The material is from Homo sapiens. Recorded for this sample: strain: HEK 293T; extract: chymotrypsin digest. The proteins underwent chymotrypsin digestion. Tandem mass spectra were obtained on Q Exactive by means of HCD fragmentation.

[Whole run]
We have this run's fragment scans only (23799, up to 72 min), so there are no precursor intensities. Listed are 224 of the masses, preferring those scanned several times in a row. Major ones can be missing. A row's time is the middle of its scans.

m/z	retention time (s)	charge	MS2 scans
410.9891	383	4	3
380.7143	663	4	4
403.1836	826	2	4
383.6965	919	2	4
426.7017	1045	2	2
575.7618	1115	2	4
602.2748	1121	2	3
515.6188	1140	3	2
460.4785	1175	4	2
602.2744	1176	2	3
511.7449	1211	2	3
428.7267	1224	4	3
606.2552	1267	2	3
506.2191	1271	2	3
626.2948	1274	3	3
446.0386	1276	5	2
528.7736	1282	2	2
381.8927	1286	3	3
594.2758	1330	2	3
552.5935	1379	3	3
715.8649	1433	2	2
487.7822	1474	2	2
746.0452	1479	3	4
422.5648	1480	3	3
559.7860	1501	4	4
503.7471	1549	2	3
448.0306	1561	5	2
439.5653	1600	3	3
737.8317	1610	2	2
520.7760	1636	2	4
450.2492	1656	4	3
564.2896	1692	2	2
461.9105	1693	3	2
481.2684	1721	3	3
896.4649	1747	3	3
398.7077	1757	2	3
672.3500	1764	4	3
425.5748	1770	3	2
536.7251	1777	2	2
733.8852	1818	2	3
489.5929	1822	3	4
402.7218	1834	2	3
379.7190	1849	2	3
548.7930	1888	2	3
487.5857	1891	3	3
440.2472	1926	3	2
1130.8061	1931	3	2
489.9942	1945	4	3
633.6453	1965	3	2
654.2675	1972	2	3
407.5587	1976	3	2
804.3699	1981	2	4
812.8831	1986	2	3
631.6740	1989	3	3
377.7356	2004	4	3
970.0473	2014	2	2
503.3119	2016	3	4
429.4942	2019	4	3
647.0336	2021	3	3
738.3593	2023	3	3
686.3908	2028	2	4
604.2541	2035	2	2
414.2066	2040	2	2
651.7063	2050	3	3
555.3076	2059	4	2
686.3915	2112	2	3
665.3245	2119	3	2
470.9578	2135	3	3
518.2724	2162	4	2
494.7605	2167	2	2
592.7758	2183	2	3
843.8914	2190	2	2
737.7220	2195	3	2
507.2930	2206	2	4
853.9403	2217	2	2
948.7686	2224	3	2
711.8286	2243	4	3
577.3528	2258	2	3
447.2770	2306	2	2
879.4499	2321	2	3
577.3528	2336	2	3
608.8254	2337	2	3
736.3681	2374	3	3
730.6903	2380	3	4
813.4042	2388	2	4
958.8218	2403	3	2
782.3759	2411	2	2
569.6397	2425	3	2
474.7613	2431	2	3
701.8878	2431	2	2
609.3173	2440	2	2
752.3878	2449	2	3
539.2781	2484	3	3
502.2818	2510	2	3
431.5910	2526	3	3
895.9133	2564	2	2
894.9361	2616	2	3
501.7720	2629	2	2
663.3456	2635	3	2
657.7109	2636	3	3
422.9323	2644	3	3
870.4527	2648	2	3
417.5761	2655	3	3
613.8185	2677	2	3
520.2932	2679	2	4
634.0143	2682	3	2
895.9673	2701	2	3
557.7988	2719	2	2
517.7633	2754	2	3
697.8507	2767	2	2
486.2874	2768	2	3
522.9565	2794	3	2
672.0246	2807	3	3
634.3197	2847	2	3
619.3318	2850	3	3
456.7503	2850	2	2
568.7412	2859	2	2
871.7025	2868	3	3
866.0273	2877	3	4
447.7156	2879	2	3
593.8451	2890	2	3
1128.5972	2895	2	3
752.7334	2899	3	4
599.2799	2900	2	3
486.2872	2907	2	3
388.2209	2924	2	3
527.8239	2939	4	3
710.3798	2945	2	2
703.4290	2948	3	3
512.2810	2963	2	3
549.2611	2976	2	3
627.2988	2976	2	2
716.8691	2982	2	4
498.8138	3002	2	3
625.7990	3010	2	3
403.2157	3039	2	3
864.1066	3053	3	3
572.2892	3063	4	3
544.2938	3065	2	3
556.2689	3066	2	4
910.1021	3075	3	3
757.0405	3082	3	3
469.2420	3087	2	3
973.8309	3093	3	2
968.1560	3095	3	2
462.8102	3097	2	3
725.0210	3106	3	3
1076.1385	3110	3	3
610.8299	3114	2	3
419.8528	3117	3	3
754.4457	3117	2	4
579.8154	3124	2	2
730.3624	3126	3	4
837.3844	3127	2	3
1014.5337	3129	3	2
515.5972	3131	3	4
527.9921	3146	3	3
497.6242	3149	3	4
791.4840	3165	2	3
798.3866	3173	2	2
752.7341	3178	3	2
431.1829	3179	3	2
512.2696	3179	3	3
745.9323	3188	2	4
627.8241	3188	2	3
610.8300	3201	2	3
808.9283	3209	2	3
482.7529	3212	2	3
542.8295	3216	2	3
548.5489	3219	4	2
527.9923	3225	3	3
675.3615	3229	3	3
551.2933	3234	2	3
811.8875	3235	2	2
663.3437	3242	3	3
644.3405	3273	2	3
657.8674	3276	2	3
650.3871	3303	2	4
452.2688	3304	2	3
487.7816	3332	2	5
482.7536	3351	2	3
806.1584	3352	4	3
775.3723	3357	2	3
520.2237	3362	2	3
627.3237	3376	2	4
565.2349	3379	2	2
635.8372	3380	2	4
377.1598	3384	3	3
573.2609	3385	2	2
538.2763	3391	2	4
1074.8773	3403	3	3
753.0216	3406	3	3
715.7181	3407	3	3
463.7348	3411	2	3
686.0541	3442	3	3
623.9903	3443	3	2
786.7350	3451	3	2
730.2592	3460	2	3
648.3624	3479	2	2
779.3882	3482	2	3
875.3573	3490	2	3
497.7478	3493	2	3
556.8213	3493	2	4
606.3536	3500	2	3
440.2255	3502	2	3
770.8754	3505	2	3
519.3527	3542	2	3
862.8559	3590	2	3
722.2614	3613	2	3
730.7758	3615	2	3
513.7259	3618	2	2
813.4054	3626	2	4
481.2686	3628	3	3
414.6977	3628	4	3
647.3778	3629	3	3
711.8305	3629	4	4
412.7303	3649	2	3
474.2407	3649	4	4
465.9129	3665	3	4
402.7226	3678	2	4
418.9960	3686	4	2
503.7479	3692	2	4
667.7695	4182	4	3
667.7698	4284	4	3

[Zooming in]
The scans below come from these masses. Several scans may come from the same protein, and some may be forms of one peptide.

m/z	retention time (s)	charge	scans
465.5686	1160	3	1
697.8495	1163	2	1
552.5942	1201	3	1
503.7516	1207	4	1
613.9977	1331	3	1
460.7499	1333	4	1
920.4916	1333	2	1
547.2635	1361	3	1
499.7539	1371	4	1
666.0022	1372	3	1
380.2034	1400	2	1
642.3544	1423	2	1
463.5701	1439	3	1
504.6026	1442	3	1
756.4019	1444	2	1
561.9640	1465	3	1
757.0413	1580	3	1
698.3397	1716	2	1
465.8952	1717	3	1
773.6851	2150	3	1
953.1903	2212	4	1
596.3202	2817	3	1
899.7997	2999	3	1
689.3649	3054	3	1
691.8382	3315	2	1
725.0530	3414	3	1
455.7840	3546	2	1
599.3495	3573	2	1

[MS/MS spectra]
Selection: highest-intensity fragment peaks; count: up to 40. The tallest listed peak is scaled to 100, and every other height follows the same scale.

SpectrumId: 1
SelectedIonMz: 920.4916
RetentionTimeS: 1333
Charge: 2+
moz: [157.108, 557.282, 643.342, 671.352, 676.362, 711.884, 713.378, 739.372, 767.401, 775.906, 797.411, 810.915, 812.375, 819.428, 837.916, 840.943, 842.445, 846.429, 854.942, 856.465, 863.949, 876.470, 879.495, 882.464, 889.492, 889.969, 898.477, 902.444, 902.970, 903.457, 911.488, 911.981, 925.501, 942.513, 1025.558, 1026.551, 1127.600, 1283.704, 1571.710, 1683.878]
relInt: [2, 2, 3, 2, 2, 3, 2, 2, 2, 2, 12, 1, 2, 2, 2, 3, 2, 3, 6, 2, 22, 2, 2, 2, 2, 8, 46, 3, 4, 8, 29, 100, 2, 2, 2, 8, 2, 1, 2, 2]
Marked peaks:
557.282,b6+
643.342,y7+
676.362,b14++
711.884,b15++
713.378,b7+
767.401,b16-NH3++
775.906,b16++
797.411,y9+
810.915,b17-NH3++
819.428,b17++
842.445,y18++
846.429,b18-NH3++
854.942,b18++
898.477,y10+
911.488,p-H2O++
911.981,p-NH3++
925.501,b9-NH3+
942.513,b9+
1025.558,b10-H2O+
1026.551,y11+
1127.600,y12+
1283.704,y13+
1683.878,y18+
Sequence: RATGGNRTKTPGPGAQSAL, 0.99

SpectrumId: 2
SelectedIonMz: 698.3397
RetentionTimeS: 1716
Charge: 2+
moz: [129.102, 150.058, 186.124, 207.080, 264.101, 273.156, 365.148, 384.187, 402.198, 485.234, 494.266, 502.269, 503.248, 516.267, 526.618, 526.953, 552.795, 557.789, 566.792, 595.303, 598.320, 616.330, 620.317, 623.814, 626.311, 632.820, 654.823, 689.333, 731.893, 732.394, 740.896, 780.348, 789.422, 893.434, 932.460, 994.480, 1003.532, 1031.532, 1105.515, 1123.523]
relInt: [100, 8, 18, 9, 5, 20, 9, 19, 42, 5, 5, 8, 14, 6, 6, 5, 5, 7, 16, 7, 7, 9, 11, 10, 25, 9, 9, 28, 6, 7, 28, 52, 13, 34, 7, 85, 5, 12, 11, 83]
Marked peaks:
150.058,y1+
186.124,int GK
207.080,y2+
264.101,y3+
273.156,b3+
365.148,y4+
384.187,b4-H2O+
402.198,b4+
485.234,b5-H2O+
503.248,b5+
516.267,b9++
557.789,b10-H2O++
566.792,b10++
595.303,b11++
598.320,b6-H2O+
616.330,b6+
620.317,y6+
623.814,b12++
626.311,y11++
654.823,y12++
689.333,p-H2O++
780.348,y7+
893.434,y8+
932.460,b8+
994.480,y9+
1003.532,a9+
1031.532,b9+
1105.515,y10-H2O+
1123.523,y10+
Sequence: SGKETIC[Carbamidomethyl]RVTGGM, 0.99

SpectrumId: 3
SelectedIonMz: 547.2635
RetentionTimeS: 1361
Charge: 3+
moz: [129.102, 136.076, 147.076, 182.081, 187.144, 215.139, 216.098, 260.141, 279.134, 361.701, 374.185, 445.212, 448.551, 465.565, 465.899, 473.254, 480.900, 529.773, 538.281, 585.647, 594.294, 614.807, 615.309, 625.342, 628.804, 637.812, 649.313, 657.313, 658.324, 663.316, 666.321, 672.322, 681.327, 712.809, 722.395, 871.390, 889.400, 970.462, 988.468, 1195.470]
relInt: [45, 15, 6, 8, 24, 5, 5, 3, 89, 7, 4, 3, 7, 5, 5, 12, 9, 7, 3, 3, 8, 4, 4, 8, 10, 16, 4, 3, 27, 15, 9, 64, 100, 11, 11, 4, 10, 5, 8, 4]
Marked peaks:
136.076,Imm-Y
182.081,y1+
260.141,int MK
279.134,y2+
374.185,b4+
465.565,y12+++
465.899,y12+++ iso1
473.254,b5+
529.773,b10++
594.294,b11++
628.804,b12-H2O++
637.812,b12++
672.322,b13-H2O++
681.327,b13++
Sequence: GGMKVKADRDESSPY, 0.99

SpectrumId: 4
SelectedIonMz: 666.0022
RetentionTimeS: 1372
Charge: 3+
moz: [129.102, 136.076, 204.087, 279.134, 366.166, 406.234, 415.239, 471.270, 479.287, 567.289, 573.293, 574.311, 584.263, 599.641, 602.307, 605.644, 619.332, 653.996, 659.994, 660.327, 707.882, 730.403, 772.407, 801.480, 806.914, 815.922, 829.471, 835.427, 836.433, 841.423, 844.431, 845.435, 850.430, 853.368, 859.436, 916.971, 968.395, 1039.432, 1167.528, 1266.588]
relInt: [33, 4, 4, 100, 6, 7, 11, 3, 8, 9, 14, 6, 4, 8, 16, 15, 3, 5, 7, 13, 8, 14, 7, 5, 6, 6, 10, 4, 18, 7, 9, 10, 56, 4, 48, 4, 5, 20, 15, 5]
Compared with scan 3, this peptide measures about 356.22 Da heavier. Recurring here: scan 3's y2+. Shifted by that mass, divided by the ion's charge: that scan's b4+ to 730.403 (b7+ here), b5+ to 829.471 (b8+ here), b10++ to 707.882 (b13++ here), b11++ to 772.407 (b14++ here), b12++ to 815.922 (b15++ here).
Marked peaks:
136.076,Imm-Y
279.134,y2+
366.166,y3+
406.234,b8-H2O++
415.239,b8++
471.270,b5+
479.287,b9++
574.311,a6+
584.263,y10++
602.307,b6+
659.994,p-H2O+++
660.327,p-NH3+++
707.882,b13++
730.403,b7+
772.407,b14++
801.480,a8+
806.914,b15-H2O++
815.922,b15++
829.471,b8+
850.430,b16-H2O++
853.368,y7+
859.436,b16++
968.395,y8+
1039.432,y9+
1167.528,y10+
1266.588,y11+
Sequence: RVTGGMKVKADRDESSPY, 0.99

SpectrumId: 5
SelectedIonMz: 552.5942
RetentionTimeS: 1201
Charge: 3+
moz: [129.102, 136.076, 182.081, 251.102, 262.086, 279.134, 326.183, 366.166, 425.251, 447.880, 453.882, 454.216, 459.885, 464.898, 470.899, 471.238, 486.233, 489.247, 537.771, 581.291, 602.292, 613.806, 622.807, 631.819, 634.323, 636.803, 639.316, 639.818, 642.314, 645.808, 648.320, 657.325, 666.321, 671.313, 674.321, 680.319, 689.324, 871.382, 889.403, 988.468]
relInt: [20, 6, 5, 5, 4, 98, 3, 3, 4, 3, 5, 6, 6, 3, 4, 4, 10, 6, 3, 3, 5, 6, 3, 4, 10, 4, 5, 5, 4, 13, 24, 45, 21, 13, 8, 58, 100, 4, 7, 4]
Against scan 3, the neutral mass is about 15.99 Da heavier. The peaks in common include scan 3's y1+ and y2+. Moved by the same mass, divided by the ion's charge: scan 3's b5+ to 489.247, b10++ to 537.771, b11++ to 602.292, b12++ to 645.808, b13++ to 689.324.
Marked peaks:
136.076,Imm-Y
182.081,y1+
262.086,b3+
279.134,y2+
326.183,b4-CH4SO+
366.166,y3+
425.251,b5-CH4SO+
471.238,b5-H2O+
489.247,b5+
537.771,b10++
602.292,b11++
636.803,b12-H2O++
645.808,b12++
680.319,b13-H2O++
689.324,b13++
Sequence: GGM[Oxidation]KVKADRDESSPY, 0.99

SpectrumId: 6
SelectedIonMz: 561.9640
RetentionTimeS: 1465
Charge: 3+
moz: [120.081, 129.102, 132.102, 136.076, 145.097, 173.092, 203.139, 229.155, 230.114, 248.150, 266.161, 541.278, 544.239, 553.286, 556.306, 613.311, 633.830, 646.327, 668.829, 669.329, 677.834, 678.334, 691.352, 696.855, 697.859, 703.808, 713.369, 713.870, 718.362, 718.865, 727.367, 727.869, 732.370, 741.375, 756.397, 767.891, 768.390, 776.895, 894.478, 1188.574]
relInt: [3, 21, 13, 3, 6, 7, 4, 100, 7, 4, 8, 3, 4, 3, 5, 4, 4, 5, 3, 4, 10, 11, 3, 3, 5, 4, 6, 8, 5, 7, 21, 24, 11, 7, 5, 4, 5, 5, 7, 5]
Against scan 1, this peptide measures about 156.10 Da lighter. Shifted by that mass, divided by the ion's charge: scan 1's b15++ to 633.830 (b14++ here), b16++ to 697.859 (b15++ here), b17++ to 741.375 (b16++ here), b18++ to 776.895 (b17++ here).
Marked peaks:
132.102,y1+
145.097,a2+
173.092,b2+
203.139,y2+
230.114,b3+
633.830,b14++
697.859,b15++
732.370,b16-H2O++
741.375,b16++
756.397,y16++
767.891,b17-H2O++
768.390,b17-H2O++ iso1
776.895,b17++
Sequence: ATGGNRTKTPGPGAQSAL, 0.90

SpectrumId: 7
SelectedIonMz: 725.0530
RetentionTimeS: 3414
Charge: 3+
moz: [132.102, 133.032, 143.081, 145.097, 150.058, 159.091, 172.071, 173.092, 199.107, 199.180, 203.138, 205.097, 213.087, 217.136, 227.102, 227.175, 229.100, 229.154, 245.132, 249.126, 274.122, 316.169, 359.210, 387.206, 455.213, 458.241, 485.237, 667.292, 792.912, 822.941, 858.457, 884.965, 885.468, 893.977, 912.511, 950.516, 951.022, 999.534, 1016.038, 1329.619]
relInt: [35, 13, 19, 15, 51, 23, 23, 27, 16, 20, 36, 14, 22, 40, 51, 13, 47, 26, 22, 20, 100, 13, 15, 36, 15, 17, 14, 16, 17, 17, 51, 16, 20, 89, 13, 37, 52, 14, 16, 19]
Marked peaks:
132.102,y1+
143.081,b2+
145.097,int TA-CO
173.092,int TA
203.138,y2+
217.136,int ML-CO
245.132,int ML
274.122,b3+
316.169,int AML
359.210,a4+
387.206,b4+
458.241,b5+
822.941,y15++
858.457,y16++
884.965,y17-H2O++
885.468,y17-NH3++
893.977,y17++
950.516,y18++
951.022,y18++ iso1
1016.038,y19++
Sequence: AAMLAAQDVAQRCKELGITAL, 0.90

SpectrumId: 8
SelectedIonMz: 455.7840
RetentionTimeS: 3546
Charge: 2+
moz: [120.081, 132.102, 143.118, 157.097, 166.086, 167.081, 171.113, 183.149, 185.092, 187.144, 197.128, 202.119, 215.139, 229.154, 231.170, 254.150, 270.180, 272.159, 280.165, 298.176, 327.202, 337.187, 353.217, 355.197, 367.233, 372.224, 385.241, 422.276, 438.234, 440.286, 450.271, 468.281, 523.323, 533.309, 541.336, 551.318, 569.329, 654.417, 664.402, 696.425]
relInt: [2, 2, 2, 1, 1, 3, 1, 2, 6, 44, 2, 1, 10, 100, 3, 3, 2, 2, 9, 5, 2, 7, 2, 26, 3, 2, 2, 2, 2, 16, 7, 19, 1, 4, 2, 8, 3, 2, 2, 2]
Marked peaks:
143.118,int LG-CO
157.097,a2+
167.081,b2-H2O+
171.113,int LG
185.092,b2+
187.144,int IT-CO
197.128,int IT-H2O
215.139,int IT
229.154,y2+
254.150,int GIT-H2O
270.180,a3+
272.159,int GIT
280.165,b3-H2O+
298.176,b3+
327.202,a4+
337.187,b4-H2O+
355.197,b4+
385.241,int LGIT
440.286,a5+
450.271,b5-H2O+
468.281,b5+
541.336,a6+
551.318,b6-H2O+
569.329,b6+
664.402,b7-H2O+
Sequence: PSLGITLLP, 0.90

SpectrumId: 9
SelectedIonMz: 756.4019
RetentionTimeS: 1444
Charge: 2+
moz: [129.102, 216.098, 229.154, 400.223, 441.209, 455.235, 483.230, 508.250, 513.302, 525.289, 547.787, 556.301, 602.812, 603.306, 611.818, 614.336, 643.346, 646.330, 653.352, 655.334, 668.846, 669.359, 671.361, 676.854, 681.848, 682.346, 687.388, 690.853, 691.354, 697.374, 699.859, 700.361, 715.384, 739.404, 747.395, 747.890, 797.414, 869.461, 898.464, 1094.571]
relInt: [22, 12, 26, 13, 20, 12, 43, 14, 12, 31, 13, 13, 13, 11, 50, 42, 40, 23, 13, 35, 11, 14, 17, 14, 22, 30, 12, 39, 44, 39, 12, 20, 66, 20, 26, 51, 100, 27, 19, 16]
Compared with scan 6, this peptide measures about 172.08 Da lighter. Moved by the same mass, divided by the ion's charge: scan 6's b14++ to 547.787 (b12++ here), b15++ to 611.818 (b13++ here), b16++ to 655.334 (b14++ here), b17++ to 690.853 (b15++ here).
Marked peaks:
216.098,int QS
400.223,y4-H2O+
441.209,int PGAQS
508.250,int PGPGAQ
547.787,b12++
602.812,b13-H2O++
603.306,b13-NH3++
611.818,b13++
614.336,b6+
643.346,y7+
646.330,b14-H2O++
655.334,b14++
681.848,b15-H2O++
682.346,y8-H2O+
687.388,a7+
690.853,b15++
691.354,b15++ iso1
697.374,b7-H2O+
700.361,y8+
715.384,b7+
747.395,p-H2O++
747.890,p-NH3++
797.414,y9+
869.461,b9+
898.464,y10+
1094.571,b12+
Sequence: GGNRTKTPGPGAQSAL, 0.99

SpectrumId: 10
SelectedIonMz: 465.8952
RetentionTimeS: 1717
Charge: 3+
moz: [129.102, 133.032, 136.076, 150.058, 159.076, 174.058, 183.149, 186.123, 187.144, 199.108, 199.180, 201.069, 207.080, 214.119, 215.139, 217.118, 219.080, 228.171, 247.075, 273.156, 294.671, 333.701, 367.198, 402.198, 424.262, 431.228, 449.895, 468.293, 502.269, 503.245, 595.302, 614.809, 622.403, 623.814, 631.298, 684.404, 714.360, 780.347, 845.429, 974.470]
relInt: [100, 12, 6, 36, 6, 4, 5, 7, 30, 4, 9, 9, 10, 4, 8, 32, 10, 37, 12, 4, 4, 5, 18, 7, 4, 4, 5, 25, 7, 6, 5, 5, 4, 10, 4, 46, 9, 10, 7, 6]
Same neutral mass as scan 2, at another charge and at about the same time. Recurring here: that scan's b3+, b4+, b5+, b11++, b12++, y1+, y2+ and y7+.
Marked peaks:
150.058,y1+
207.080,y2+
273.156,b3+
402.198,b4+
503.245,b5+
595.302,b11++
614.809,b12-H2O++
623.814,b12++
780.347,y7+
Sequence: SGKETIC[Carbamidomethyl]RVTGGM, 0.99

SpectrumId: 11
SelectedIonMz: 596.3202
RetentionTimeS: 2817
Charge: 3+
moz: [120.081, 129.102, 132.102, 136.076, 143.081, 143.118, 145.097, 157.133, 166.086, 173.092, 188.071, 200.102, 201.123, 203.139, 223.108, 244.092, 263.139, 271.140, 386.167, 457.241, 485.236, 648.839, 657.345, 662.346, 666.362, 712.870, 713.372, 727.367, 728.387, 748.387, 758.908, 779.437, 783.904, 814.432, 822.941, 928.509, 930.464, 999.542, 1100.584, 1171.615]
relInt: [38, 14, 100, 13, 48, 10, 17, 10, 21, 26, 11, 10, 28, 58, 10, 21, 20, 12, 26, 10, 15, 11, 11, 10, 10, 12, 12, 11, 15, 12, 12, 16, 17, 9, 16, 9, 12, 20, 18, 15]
Relative to scan 7, the neutral mass is about 386.20 Da lighter. Shared peaks include that scan's b2+, y1+, y2+ and y15++.
Marked peaks:
132.102,y1+
143.081,b2+
145.097,int TA-CO
173.092,int TA
200.102,int AQ
203.139,y2+
244.092,int QD
271.140,b3+
386.167,b4+
457.241,a5+
485.236,b5+
758.908,y14++
783.904,b15-H2O++
814.432,y15-NH3++
822.941,y15++
Sequence: AAQDVAQRCKELGITAL, 0.90

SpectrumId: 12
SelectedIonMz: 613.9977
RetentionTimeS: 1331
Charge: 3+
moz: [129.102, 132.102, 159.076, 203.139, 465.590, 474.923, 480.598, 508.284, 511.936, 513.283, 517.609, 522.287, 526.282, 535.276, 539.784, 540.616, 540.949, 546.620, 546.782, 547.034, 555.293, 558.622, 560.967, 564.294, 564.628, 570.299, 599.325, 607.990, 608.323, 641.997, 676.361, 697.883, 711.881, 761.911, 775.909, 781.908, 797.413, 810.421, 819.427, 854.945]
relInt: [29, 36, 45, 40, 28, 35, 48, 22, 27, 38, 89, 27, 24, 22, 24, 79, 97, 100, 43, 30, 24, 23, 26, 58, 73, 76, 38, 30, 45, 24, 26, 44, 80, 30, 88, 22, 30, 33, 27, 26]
The same neutral mass as scan 1, in a different charge state and at about the same time. Shared peaks include scan 1's b14++, b15++, b16++, b17++, b18++ and y9+.
Marked peaks:
132.102,y1+
203.139,y2+
513.283,b10-H2O++
522.287,b10++
599.325,b12++
607.990,p-H2O+++
608.323,p-NH3+++
676.361,b14++
711.881,b15++
775.909,b16++
797.413,y9+
810.421,b17-H2O++
819.427,b17++
854.945,b18++
Sequence: RATGGNRTKTPGPGAQSAL, 0.90

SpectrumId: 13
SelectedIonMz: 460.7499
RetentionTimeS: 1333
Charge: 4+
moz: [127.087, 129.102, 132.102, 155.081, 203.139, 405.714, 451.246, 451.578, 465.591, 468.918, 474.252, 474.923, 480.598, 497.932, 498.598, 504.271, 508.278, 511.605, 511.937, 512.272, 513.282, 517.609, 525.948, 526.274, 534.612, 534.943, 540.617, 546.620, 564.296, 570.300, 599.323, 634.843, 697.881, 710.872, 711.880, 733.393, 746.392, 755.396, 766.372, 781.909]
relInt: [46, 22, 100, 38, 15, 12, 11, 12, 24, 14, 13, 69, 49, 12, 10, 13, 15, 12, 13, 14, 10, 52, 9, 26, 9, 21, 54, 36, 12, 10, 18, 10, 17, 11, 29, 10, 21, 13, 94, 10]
The same neutral mass as scan 12, at another charge and at about the same time. Recurring here: scan 12's b12++, b15++, y1+ and y2+.
Marked peaks:
132.102,y1+
203.139,y2+
451.246,b14+++
451.578,b14+++ iso1
474.923,b15+++
513.282,b10-H2O++
517.609,b16+++
546.620,b17+++
570.300,b18+++
599.323,b12++
711.880,b15++
Sequence: RATGGNRTKTPGPGAQSAL, 0.90

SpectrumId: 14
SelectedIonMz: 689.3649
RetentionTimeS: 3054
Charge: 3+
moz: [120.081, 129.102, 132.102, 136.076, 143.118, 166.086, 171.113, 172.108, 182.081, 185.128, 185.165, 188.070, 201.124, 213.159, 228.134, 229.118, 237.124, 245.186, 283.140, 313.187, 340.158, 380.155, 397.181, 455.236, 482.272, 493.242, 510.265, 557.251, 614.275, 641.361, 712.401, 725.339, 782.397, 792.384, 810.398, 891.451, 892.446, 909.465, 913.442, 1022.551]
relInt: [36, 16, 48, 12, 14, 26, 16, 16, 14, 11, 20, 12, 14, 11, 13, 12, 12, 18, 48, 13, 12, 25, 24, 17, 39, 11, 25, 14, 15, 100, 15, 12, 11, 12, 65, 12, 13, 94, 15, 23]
Marked peaks:
132.102,y1+
143.118,int IG-CO
171.113,int IG
185.128,b2+
185.165,int VI-CO
213.159,int VI
228.134,int GGI
245.186,y2+
283.140,int PGQ
313.187,b3+
397.181,int PGQGG
510.265,int PGQGGI
557.251,b5+
614.275,b6+
641.361,y7+
712.401,y8+
782.397,y9-NH3+
792.384,b8-H2O+
810.398,b8+
891.451,b9-H2O+
892.446,b9-NH3+
909.465,b9+
1022.551,b10+
Sequence: LAQEDGPVVIGSTSAPGQGGIL, 0.99

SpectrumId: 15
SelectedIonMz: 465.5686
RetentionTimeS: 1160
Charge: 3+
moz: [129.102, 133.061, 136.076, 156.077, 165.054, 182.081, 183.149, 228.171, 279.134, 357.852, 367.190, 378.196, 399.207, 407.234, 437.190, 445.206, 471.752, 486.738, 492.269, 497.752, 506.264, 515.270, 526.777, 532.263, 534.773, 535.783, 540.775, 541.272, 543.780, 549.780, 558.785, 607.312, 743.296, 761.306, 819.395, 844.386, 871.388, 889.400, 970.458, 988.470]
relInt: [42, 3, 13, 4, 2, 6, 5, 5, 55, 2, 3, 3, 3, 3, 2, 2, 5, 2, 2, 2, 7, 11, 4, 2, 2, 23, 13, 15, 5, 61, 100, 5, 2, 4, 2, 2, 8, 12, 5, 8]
Relative to scan 3, this peptide measures about 245.08 Da lighter. Recurring here: scan 3's y1+ and y2+. Shifted by that mass, divided by the ion's charge: that scan's b5+ to 228.171 (b2+ here), b10++ to 407.234 (b7++ here), b11++ to 471.752 (b8++ here), b12++ to 515.270 (b9++ here), b13++ to 558.785 (b10++ here).
Marked peaks:
136.076,Imm-Y
182.081,y1+
228.171,b2+
279.134,y2+
407.234,b7++
471.752,b8++
506.264,b9-H2O++
515.270,b9++
549.780,b10-H2O++
558.785,b10++
607.312,b11++
Sequence: KVKADRDESSPY, 0.99

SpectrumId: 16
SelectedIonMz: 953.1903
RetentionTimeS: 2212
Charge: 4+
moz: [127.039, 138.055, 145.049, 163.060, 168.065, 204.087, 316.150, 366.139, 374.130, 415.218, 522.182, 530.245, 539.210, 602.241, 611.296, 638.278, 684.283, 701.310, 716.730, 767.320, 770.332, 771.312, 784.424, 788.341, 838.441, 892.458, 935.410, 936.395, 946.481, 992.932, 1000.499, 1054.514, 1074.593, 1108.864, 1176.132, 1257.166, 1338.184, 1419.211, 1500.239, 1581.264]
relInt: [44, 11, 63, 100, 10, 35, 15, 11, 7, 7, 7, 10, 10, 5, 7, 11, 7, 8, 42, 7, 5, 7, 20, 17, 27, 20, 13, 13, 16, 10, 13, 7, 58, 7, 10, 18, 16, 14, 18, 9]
Marked peaks: no assignments
Sequence: none found

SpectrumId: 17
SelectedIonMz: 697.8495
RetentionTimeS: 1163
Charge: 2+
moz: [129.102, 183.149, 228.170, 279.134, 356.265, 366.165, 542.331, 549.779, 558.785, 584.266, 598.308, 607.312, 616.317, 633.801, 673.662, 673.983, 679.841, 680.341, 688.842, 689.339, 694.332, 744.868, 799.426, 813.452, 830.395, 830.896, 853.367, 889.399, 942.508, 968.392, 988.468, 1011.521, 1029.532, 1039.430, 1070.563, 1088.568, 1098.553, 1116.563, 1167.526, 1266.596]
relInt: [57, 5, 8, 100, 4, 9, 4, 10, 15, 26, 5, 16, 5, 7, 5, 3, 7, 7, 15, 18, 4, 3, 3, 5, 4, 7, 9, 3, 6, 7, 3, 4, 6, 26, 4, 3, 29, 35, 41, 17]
Same neutral mass as scan 15, at another charge and at about the same time. The peaks in common include scan 15's b2+, b10++, b11++ and y2+.
Marked peaks:
228.170,b2+
279.134,y2+
356.265,b3+
366.165,y3+
542.331,b5+
549.779,b10-H2O++
558.785,b10++
584.266,y10++
598.308,b11-H2O++
607.312,b11++
633.801,y11++
688.842,p-H2O++
689.339,p-NH3++
813.452,b7+
853.367,y7+
968.392,y8+
1011.521,b9-H2O+
1029.532,b9+
1039.430,y9+
1088.568,a10+
1098.553,b10-H2O+
1116.563,b10+
1167.526,y10+
1266.596,y11+
Sequence: KVKADRDESSPY, 0.99

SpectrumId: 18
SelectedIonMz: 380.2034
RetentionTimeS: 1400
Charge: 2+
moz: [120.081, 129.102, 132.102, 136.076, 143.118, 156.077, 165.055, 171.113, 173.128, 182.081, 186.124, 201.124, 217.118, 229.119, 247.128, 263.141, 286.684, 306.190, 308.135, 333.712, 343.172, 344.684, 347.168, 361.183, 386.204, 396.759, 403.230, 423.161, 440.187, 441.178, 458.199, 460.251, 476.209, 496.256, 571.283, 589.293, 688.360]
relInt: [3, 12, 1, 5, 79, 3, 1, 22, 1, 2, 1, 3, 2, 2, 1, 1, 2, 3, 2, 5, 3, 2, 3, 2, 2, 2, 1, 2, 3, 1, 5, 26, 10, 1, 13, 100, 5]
Marked peaks:
132.102,y1+
143.118,a2+
171.113,b2+
229.119,y2-H2O+
247.128,y2+
343.172,int EGR
344.684,y6++
386.204,y3-NH3+
403.230,y3+
458.199,int EGRD
460.251,y4+
496.256,b5-NH3+
571.283,y5-H2O+
589.293,y5+
688.360,y6+
Sequence: AVEGRDL, 0.99

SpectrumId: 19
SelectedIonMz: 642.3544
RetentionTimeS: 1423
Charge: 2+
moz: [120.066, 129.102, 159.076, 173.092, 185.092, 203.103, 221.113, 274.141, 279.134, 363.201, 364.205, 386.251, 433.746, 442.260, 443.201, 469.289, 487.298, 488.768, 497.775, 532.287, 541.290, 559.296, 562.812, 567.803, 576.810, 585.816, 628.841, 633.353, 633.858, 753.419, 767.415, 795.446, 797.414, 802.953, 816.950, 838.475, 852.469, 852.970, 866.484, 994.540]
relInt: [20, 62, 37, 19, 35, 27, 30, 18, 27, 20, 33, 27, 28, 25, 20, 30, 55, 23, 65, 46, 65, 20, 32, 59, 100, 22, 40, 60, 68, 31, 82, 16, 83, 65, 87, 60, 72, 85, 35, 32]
Compared with scan 9, the neutral mass is about 228.09 Da lighter. Shared peaks include scan 9's y9+. Shifted by that mass, divided by the ion's charge: scan 9's b6+ to 386.251 (b3+ here), b7+ to 487.298 (b4+ here), b12+ to 866.484 (b9+ here), b12++ to 433.746 (b9++ here), b13++ to 497.775 (b10++ here).
Marked peaks:
159.076,int SA
386.251,b3+
433.746,b9++
469.289,b4-H2O+
487.298,b4+
488.768,b10-H2O++
497.775,b10++
532.287,b11-H2O++
541.290,b11++
567.803,b12-H2O++
576.810,b12++
633.353,p-H2O++
633.858,p-H2O++ iso1
795.446,b8+
797.414,y9+
866.484,b9+
994.540,b10+
Sequence: RTKTPGPGAQSAL, 0.99

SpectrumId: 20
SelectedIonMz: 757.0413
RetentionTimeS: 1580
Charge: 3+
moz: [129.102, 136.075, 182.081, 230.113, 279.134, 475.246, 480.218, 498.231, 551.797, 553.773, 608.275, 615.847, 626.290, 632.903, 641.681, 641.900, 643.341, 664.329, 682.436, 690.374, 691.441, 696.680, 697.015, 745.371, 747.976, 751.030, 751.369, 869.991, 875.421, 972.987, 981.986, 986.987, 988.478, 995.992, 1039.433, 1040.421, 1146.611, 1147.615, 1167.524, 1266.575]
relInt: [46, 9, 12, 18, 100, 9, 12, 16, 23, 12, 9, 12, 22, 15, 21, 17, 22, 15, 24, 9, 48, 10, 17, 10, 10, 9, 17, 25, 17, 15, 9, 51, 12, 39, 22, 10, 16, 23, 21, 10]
Compared with scan 4, the neutral mass is about 273.12 Da heavier. Recurring here: scan 4's y2+, y9+ and y10+. Moved by the same mass, divided by the ion's charge: that scan's b6+ to 875.421 (b8+ here), b8++ to 551.797 (b10++ here), b9++ to 615.847 (b11++ here), b16++ to 995.992 (b18++ here).
Marked peaks:
136.075,Imm-Y
182.081,y1+
279.134,y2+
551.797,b10++
615.847,b11++
751.030,p-H2O+++
751.369,p-NH3+++
875.421,b8+
986.987,b18-H2O++
995.992,b18++
1039.433,y9+
1167.524,y10+
Sequence: IC[Carbamidomethyl]RVTGGMKVKADRDESSPY, 0.90

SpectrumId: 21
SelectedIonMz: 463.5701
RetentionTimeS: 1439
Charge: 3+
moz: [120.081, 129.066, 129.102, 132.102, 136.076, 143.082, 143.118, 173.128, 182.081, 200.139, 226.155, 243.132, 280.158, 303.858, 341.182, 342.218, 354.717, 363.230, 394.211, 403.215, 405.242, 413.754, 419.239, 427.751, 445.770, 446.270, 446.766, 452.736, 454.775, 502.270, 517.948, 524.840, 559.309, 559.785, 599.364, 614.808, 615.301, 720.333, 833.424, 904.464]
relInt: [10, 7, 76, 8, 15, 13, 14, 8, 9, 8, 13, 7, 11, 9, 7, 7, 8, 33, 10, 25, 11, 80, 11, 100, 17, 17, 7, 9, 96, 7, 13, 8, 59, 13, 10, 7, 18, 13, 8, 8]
Relative to scan 11, the neutral mass is about 398.25 Da lighter. Recurring here: scan 11's b2+ and y1+. Shifted by that mass, divided by the ion's charge: scan 11's y14++ to 559.785 (y9++ here).
Marked peaks:
132.102,y1+
143.082,b2+
243.132,y2-H2O+
452.736,y7++
502.270,y8++
559.785,y9++
614.808,y10-H2O++
615.301,y10-NH3++
833.424,y6+
904.464,y7+
Sequence: AAQDVAQRC[Carbamidomethyl]KEL, 0.90

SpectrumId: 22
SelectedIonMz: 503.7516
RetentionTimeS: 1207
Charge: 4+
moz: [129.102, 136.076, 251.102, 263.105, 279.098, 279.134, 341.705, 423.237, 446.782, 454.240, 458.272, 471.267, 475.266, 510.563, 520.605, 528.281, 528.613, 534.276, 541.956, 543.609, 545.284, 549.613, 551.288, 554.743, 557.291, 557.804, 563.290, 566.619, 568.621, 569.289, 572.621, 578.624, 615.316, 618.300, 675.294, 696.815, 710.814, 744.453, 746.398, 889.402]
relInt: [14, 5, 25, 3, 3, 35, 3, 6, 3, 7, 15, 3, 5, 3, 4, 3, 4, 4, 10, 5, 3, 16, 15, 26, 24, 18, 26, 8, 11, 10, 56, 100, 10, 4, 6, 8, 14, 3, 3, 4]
Relative to scan 4, this peptide measures about 15.99 Da heavier. The peaks in common include scan 4's b5+ and y2+. Shifted by that mass, divided by the ion's charge: that scan's b6+ to 618.300, b7+ to 746.398, b8++ to 423.237.
Marked peaks:
136.076,Imm-Y
279.134,y2+
423.237,b8++
454.240,b5-NH3+
471.267,b5+
520.605,b14+++
549.613,b15+++
578.624,b16+++
618.300,b6+
746.398,b7+
Sequence: RVTGGM[Oxidation]KVKADRDESSPY, 0.90

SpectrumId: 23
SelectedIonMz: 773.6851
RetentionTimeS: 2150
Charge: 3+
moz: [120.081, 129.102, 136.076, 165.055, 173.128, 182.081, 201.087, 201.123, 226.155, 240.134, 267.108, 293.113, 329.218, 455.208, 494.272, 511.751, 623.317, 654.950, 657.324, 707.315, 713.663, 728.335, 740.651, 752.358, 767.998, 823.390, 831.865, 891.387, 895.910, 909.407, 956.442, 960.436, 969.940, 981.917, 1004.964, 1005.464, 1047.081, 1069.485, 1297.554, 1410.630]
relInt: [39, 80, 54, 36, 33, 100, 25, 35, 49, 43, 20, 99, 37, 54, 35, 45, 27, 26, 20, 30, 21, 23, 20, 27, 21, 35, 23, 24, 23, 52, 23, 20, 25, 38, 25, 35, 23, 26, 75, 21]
Marked peaks:
120.081,Imm-F
136.076,Imm-Y
173.128,a2+
182.081,y1+
201.087,int EA
201.123,b2+
240.134,b3-H2O+
267.108,int HE
293.113,y2-H2O+
455.208,y7++
494.272,b5+
511.751,y8++
623.317,b6+
657.324,y5+
752.358,b7+
823.390,b8+
831.865,b15++
895.910,b16++
909.407,y7+
960.436,b17-H2O++
981.917,y16++
1004.964,b18++
1005.464,y8-NH3+
1069.485,b19++
1297.554,b12+
1410.630,b13+
Sequence: VTGVHEEATEEDIHDKFAEY, 0.99

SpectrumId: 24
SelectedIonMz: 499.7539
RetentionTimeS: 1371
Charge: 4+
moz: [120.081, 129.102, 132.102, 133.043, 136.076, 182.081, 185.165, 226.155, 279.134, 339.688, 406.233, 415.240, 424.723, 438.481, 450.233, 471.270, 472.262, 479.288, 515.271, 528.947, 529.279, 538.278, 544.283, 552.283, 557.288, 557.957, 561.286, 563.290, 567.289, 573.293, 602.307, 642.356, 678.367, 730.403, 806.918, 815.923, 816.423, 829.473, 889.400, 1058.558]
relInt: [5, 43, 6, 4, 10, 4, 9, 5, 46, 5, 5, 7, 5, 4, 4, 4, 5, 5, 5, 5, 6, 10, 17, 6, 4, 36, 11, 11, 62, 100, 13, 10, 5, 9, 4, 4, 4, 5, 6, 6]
The same neutral mass as scan 4, at another charge and at about the same time. Recurring here: scan 4's b5+, b6+, b7+, b8+, b8++, b9++, b15++ and y2+.
Marked peaks:
120.081,b2-NH3++
136.076,Imm-Y
182.081,y1+
279.134,y2+
406.233,b8-H2O++
415.240,b8++
471.270,b5+
472.262,b13+++
479.288,b9++
515.271,b14+++
544.283,b15+++
573.293,b16+++
602.307,b6+
730.403,b7+
806.918,b15-H2O++
815.923,b15++
816.423,b15++ iso1
829.473,b8+
Sequence: RVTGGMKVKADRDESSPY, 0.99

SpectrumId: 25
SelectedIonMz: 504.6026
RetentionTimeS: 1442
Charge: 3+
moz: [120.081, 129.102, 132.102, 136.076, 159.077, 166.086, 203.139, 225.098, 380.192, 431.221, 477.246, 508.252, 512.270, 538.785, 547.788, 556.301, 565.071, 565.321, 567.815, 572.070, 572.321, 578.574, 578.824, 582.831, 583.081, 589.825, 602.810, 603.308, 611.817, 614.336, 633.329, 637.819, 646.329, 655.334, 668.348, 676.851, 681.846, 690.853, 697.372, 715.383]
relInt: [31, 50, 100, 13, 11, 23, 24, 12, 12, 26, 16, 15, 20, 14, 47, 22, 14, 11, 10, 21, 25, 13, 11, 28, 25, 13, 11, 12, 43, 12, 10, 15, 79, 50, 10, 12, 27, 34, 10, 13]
Same neutral mass as scan 9, at another charge and at about the same time. The peaks in common include that scan's b6+, b7+, b12++, b13++, b14++ and b15++.
Marked peaks:
132.102,y1+
159.077,int SA
203.139,y2+
380.192,int PGPGA
508.252,int PGPGAQ
512.270,b11++
538.785,b12-H2O++
547.788,b12++
602.810,b13-H2O++
603.308,b13-NH3++
611.817,b13++
614.336,b6+
646.329,b14-H2O++
655.334,b14++
681.846,b15-H2O++
690.853,b15++
697.372,b7-H2O+
715.383,b7+
Sequence: GGNRTKTPGPGAQSAL, 0.90

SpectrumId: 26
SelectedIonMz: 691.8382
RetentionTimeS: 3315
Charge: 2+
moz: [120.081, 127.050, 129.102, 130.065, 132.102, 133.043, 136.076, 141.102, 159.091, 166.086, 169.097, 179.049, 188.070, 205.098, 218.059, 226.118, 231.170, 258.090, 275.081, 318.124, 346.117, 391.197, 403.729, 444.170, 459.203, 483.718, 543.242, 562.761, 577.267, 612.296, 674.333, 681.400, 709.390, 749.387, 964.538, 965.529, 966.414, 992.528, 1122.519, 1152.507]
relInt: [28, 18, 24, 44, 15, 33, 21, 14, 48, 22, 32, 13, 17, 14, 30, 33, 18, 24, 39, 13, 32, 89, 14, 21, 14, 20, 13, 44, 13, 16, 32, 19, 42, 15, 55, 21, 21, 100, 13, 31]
Marked peaks:
132.102,y1+
133.043,a1+
159.091,Imm-W
218.059,b2+
231.170,y2+
275.081,b3+
318.124,a4+
346.117,b4+
444.170,int PC[Carbamidomethyl]W
459.203,b5+
483.718,b9++
543.242,int PC[Carbamidomethyl]WV
674.333,y5+
1152.507,b10+
Sequence: C[Carbamidomethyl]GGALIHPC[Carbamidomethyl]WVL, 0.99

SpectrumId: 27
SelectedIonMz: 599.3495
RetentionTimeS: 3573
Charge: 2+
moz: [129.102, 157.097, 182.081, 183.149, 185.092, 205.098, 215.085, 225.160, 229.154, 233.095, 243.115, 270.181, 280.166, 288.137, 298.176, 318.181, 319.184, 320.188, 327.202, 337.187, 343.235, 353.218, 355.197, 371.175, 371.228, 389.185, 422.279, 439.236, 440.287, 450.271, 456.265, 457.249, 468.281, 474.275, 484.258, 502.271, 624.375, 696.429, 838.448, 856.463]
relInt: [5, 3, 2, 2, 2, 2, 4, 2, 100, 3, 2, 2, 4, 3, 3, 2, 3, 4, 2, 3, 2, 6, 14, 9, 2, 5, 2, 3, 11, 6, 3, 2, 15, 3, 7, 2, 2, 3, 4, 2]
Marked peaks:
129.102,a2+
157.097,b2+
185.092,int PS
215.085,int MT-H2O
229.154,y2+
233.095,int MT
280.166,int LPS-H2O
288.137,b3+
298.176,int LPS
355.197,int PSIG
371.175,b4-H2O+
371.228,int SIGI
389.185,b4+
468.281,int PSIGI
474.275,a5+
484.258,b5-H2O+
502.271,b5+
696.429,y7+
838.448,b9-H2O+
856.463,b9+
Sequence: GVMTLPSIGIPL, 0.95

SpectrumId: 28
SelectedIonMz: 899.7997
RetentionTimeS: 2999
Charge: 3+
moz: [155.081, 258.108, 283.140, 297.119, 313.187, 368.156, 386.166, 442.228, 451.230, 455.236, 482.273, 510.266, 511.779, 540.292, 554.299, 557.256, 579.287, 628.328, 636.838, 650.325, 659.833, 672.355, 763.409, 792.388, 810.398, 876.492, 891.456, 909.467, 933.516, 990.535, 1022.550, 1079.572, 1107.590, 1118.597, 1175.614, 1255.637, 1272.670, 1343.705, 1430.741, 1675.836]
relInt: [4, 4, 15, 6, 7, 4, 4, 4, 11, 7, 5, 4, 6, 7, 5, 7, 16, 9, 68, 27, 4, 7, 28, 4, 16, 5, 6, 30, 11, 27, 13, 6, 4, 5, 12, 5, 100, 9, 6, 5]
Compared with scan 14, this peptide measures about 631.30 Da heavier. Shared peaks include that scan's b3+, b5+, b8+, b9+ and b10+. Shifted by that mass: scan 14's y1+ to 763.409 (y6+ here), y2+ to 876.492 (y7+ here), y7+ to 1272.670 (y12+ here), y8+ to 1343.705 (y13+ here).
Marked peaks:
155.081,int GP
258.108,int QE
283.140,int PGQ
313.187,b3+
442.228,b4+
451.230,y3+
510.266,int PGQGGI
557.256,b5+
579.287,y4+
628.328,y12-NH3++
636.838,y12++
650.325,y5+
672.355,y13++
763.409,y6+
792.388,b8-H2O+
810.398,b8+
876.492,y7+
891.456,b9-H2O+
909.467,b9+
933.516,y8+
990.535,y9+
1022.550,b10+
1079.572,b11+
1118.597,y10+
1175.614,y11+
1255.637,y12-NH3+
1272.670,y12+
1343.705,y13+
1430.741,y14+
1675.836,y17+
Sequence: LAQEDGPVVIGSTSAPGQGGILAQREF, 0.99

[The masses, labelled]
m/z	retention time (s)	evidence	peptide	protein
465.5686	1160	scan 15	KVKADRDESSPY	RPS14
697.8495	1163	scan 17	KVKADRDESSPY	RPS14
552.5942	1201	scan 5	GGM[Oxidation]KVKADRDESSPY	RPS14
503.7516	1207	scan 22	RVTGGM[Oxidation]KVKADRDESSPY	RPS14
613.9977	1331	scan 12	RATGGNRTKTPGPGAQSAL	RPS14
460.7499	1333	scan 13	RATGGNRTKTPGPGAQSAL	RPS14
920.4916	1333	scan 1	RATGGNRTKTPGPGAQSAL	RPS14
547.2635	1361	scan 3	GGMKVKADRDESSPY	RPS14
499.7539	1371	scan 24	RVTGGMKVKADRDESSPY	RPS14
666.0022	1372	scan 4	RVTGGMKVKADRDESSPY	RPS14
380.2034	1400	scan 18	AVEGRDL	SSR2
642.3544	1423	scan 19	RTKTPGPGAQSAL	RPS14
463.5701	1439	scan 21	AAQDVAQRC[Carbamidomethyl]KEL	RPS14
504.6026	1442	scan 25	GGNRTKTPGPGAQSAL	RPS14
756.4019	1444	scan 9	GGNRTKTPGPGAQSAL	RPS14
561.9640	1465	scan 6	ATGGNRTKTPGPGAQSAL	RPS14
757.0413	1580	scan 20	IC[Carbamidomethyl]RVTGGMKVKADRDESSPY	RPS14
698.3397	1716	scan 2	SGKETIC[Carbamidomethyl]RVTGGM	RPS14
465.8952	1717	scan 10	SGKETIC[Carbamidomethyl]RVTGGM	RPS14
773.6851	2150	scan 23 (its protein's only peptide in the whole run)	VTGVHEEATEEDIHDKFAEY	RBM8A (rests on one peptide)
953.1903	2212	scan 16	unlabelled	-
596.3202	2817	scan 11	AAQDVAQRCKELGITAL	RPS14
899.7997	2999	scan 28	LAQEDGPVVIGSTSAPGQGGILAQREF	SSR2
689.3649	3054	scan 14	LAQEDGPVVIGSTSAPGQGGIL	SSR2
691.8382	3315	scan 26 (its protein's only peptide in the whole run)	C[Carbamidomethyl]GGALIHPC[Carbamidomethyl]WVL	HABP2 (rests on one peptide)
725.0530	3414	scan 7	AAMLAAQDVAQRCKELGITAL	RPS14
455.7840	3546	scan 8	PSLGITLLP	-
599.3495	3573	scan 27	GVMTLPSIGIPL	SSR2

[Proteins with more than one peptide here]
- Scans 1, 2, 3, 4, 5, 6, 7, 9, 10, 11, 12, 13, 15, 17, 19, 20, 21, 22, 24 and 25: 12 peptides of Small ribosomal subunit protein uS11 (RPS14, P62263). These scans cover residues 48-93 and 98-116 of its 151 residues.
- Scans 14, 18, 27 and 28: 4 peptides of Translocon-associated protein subunit beta (SSR2, P43308). These scans cover residues 34-40, 113-139 and 154-165 of its 183 residues.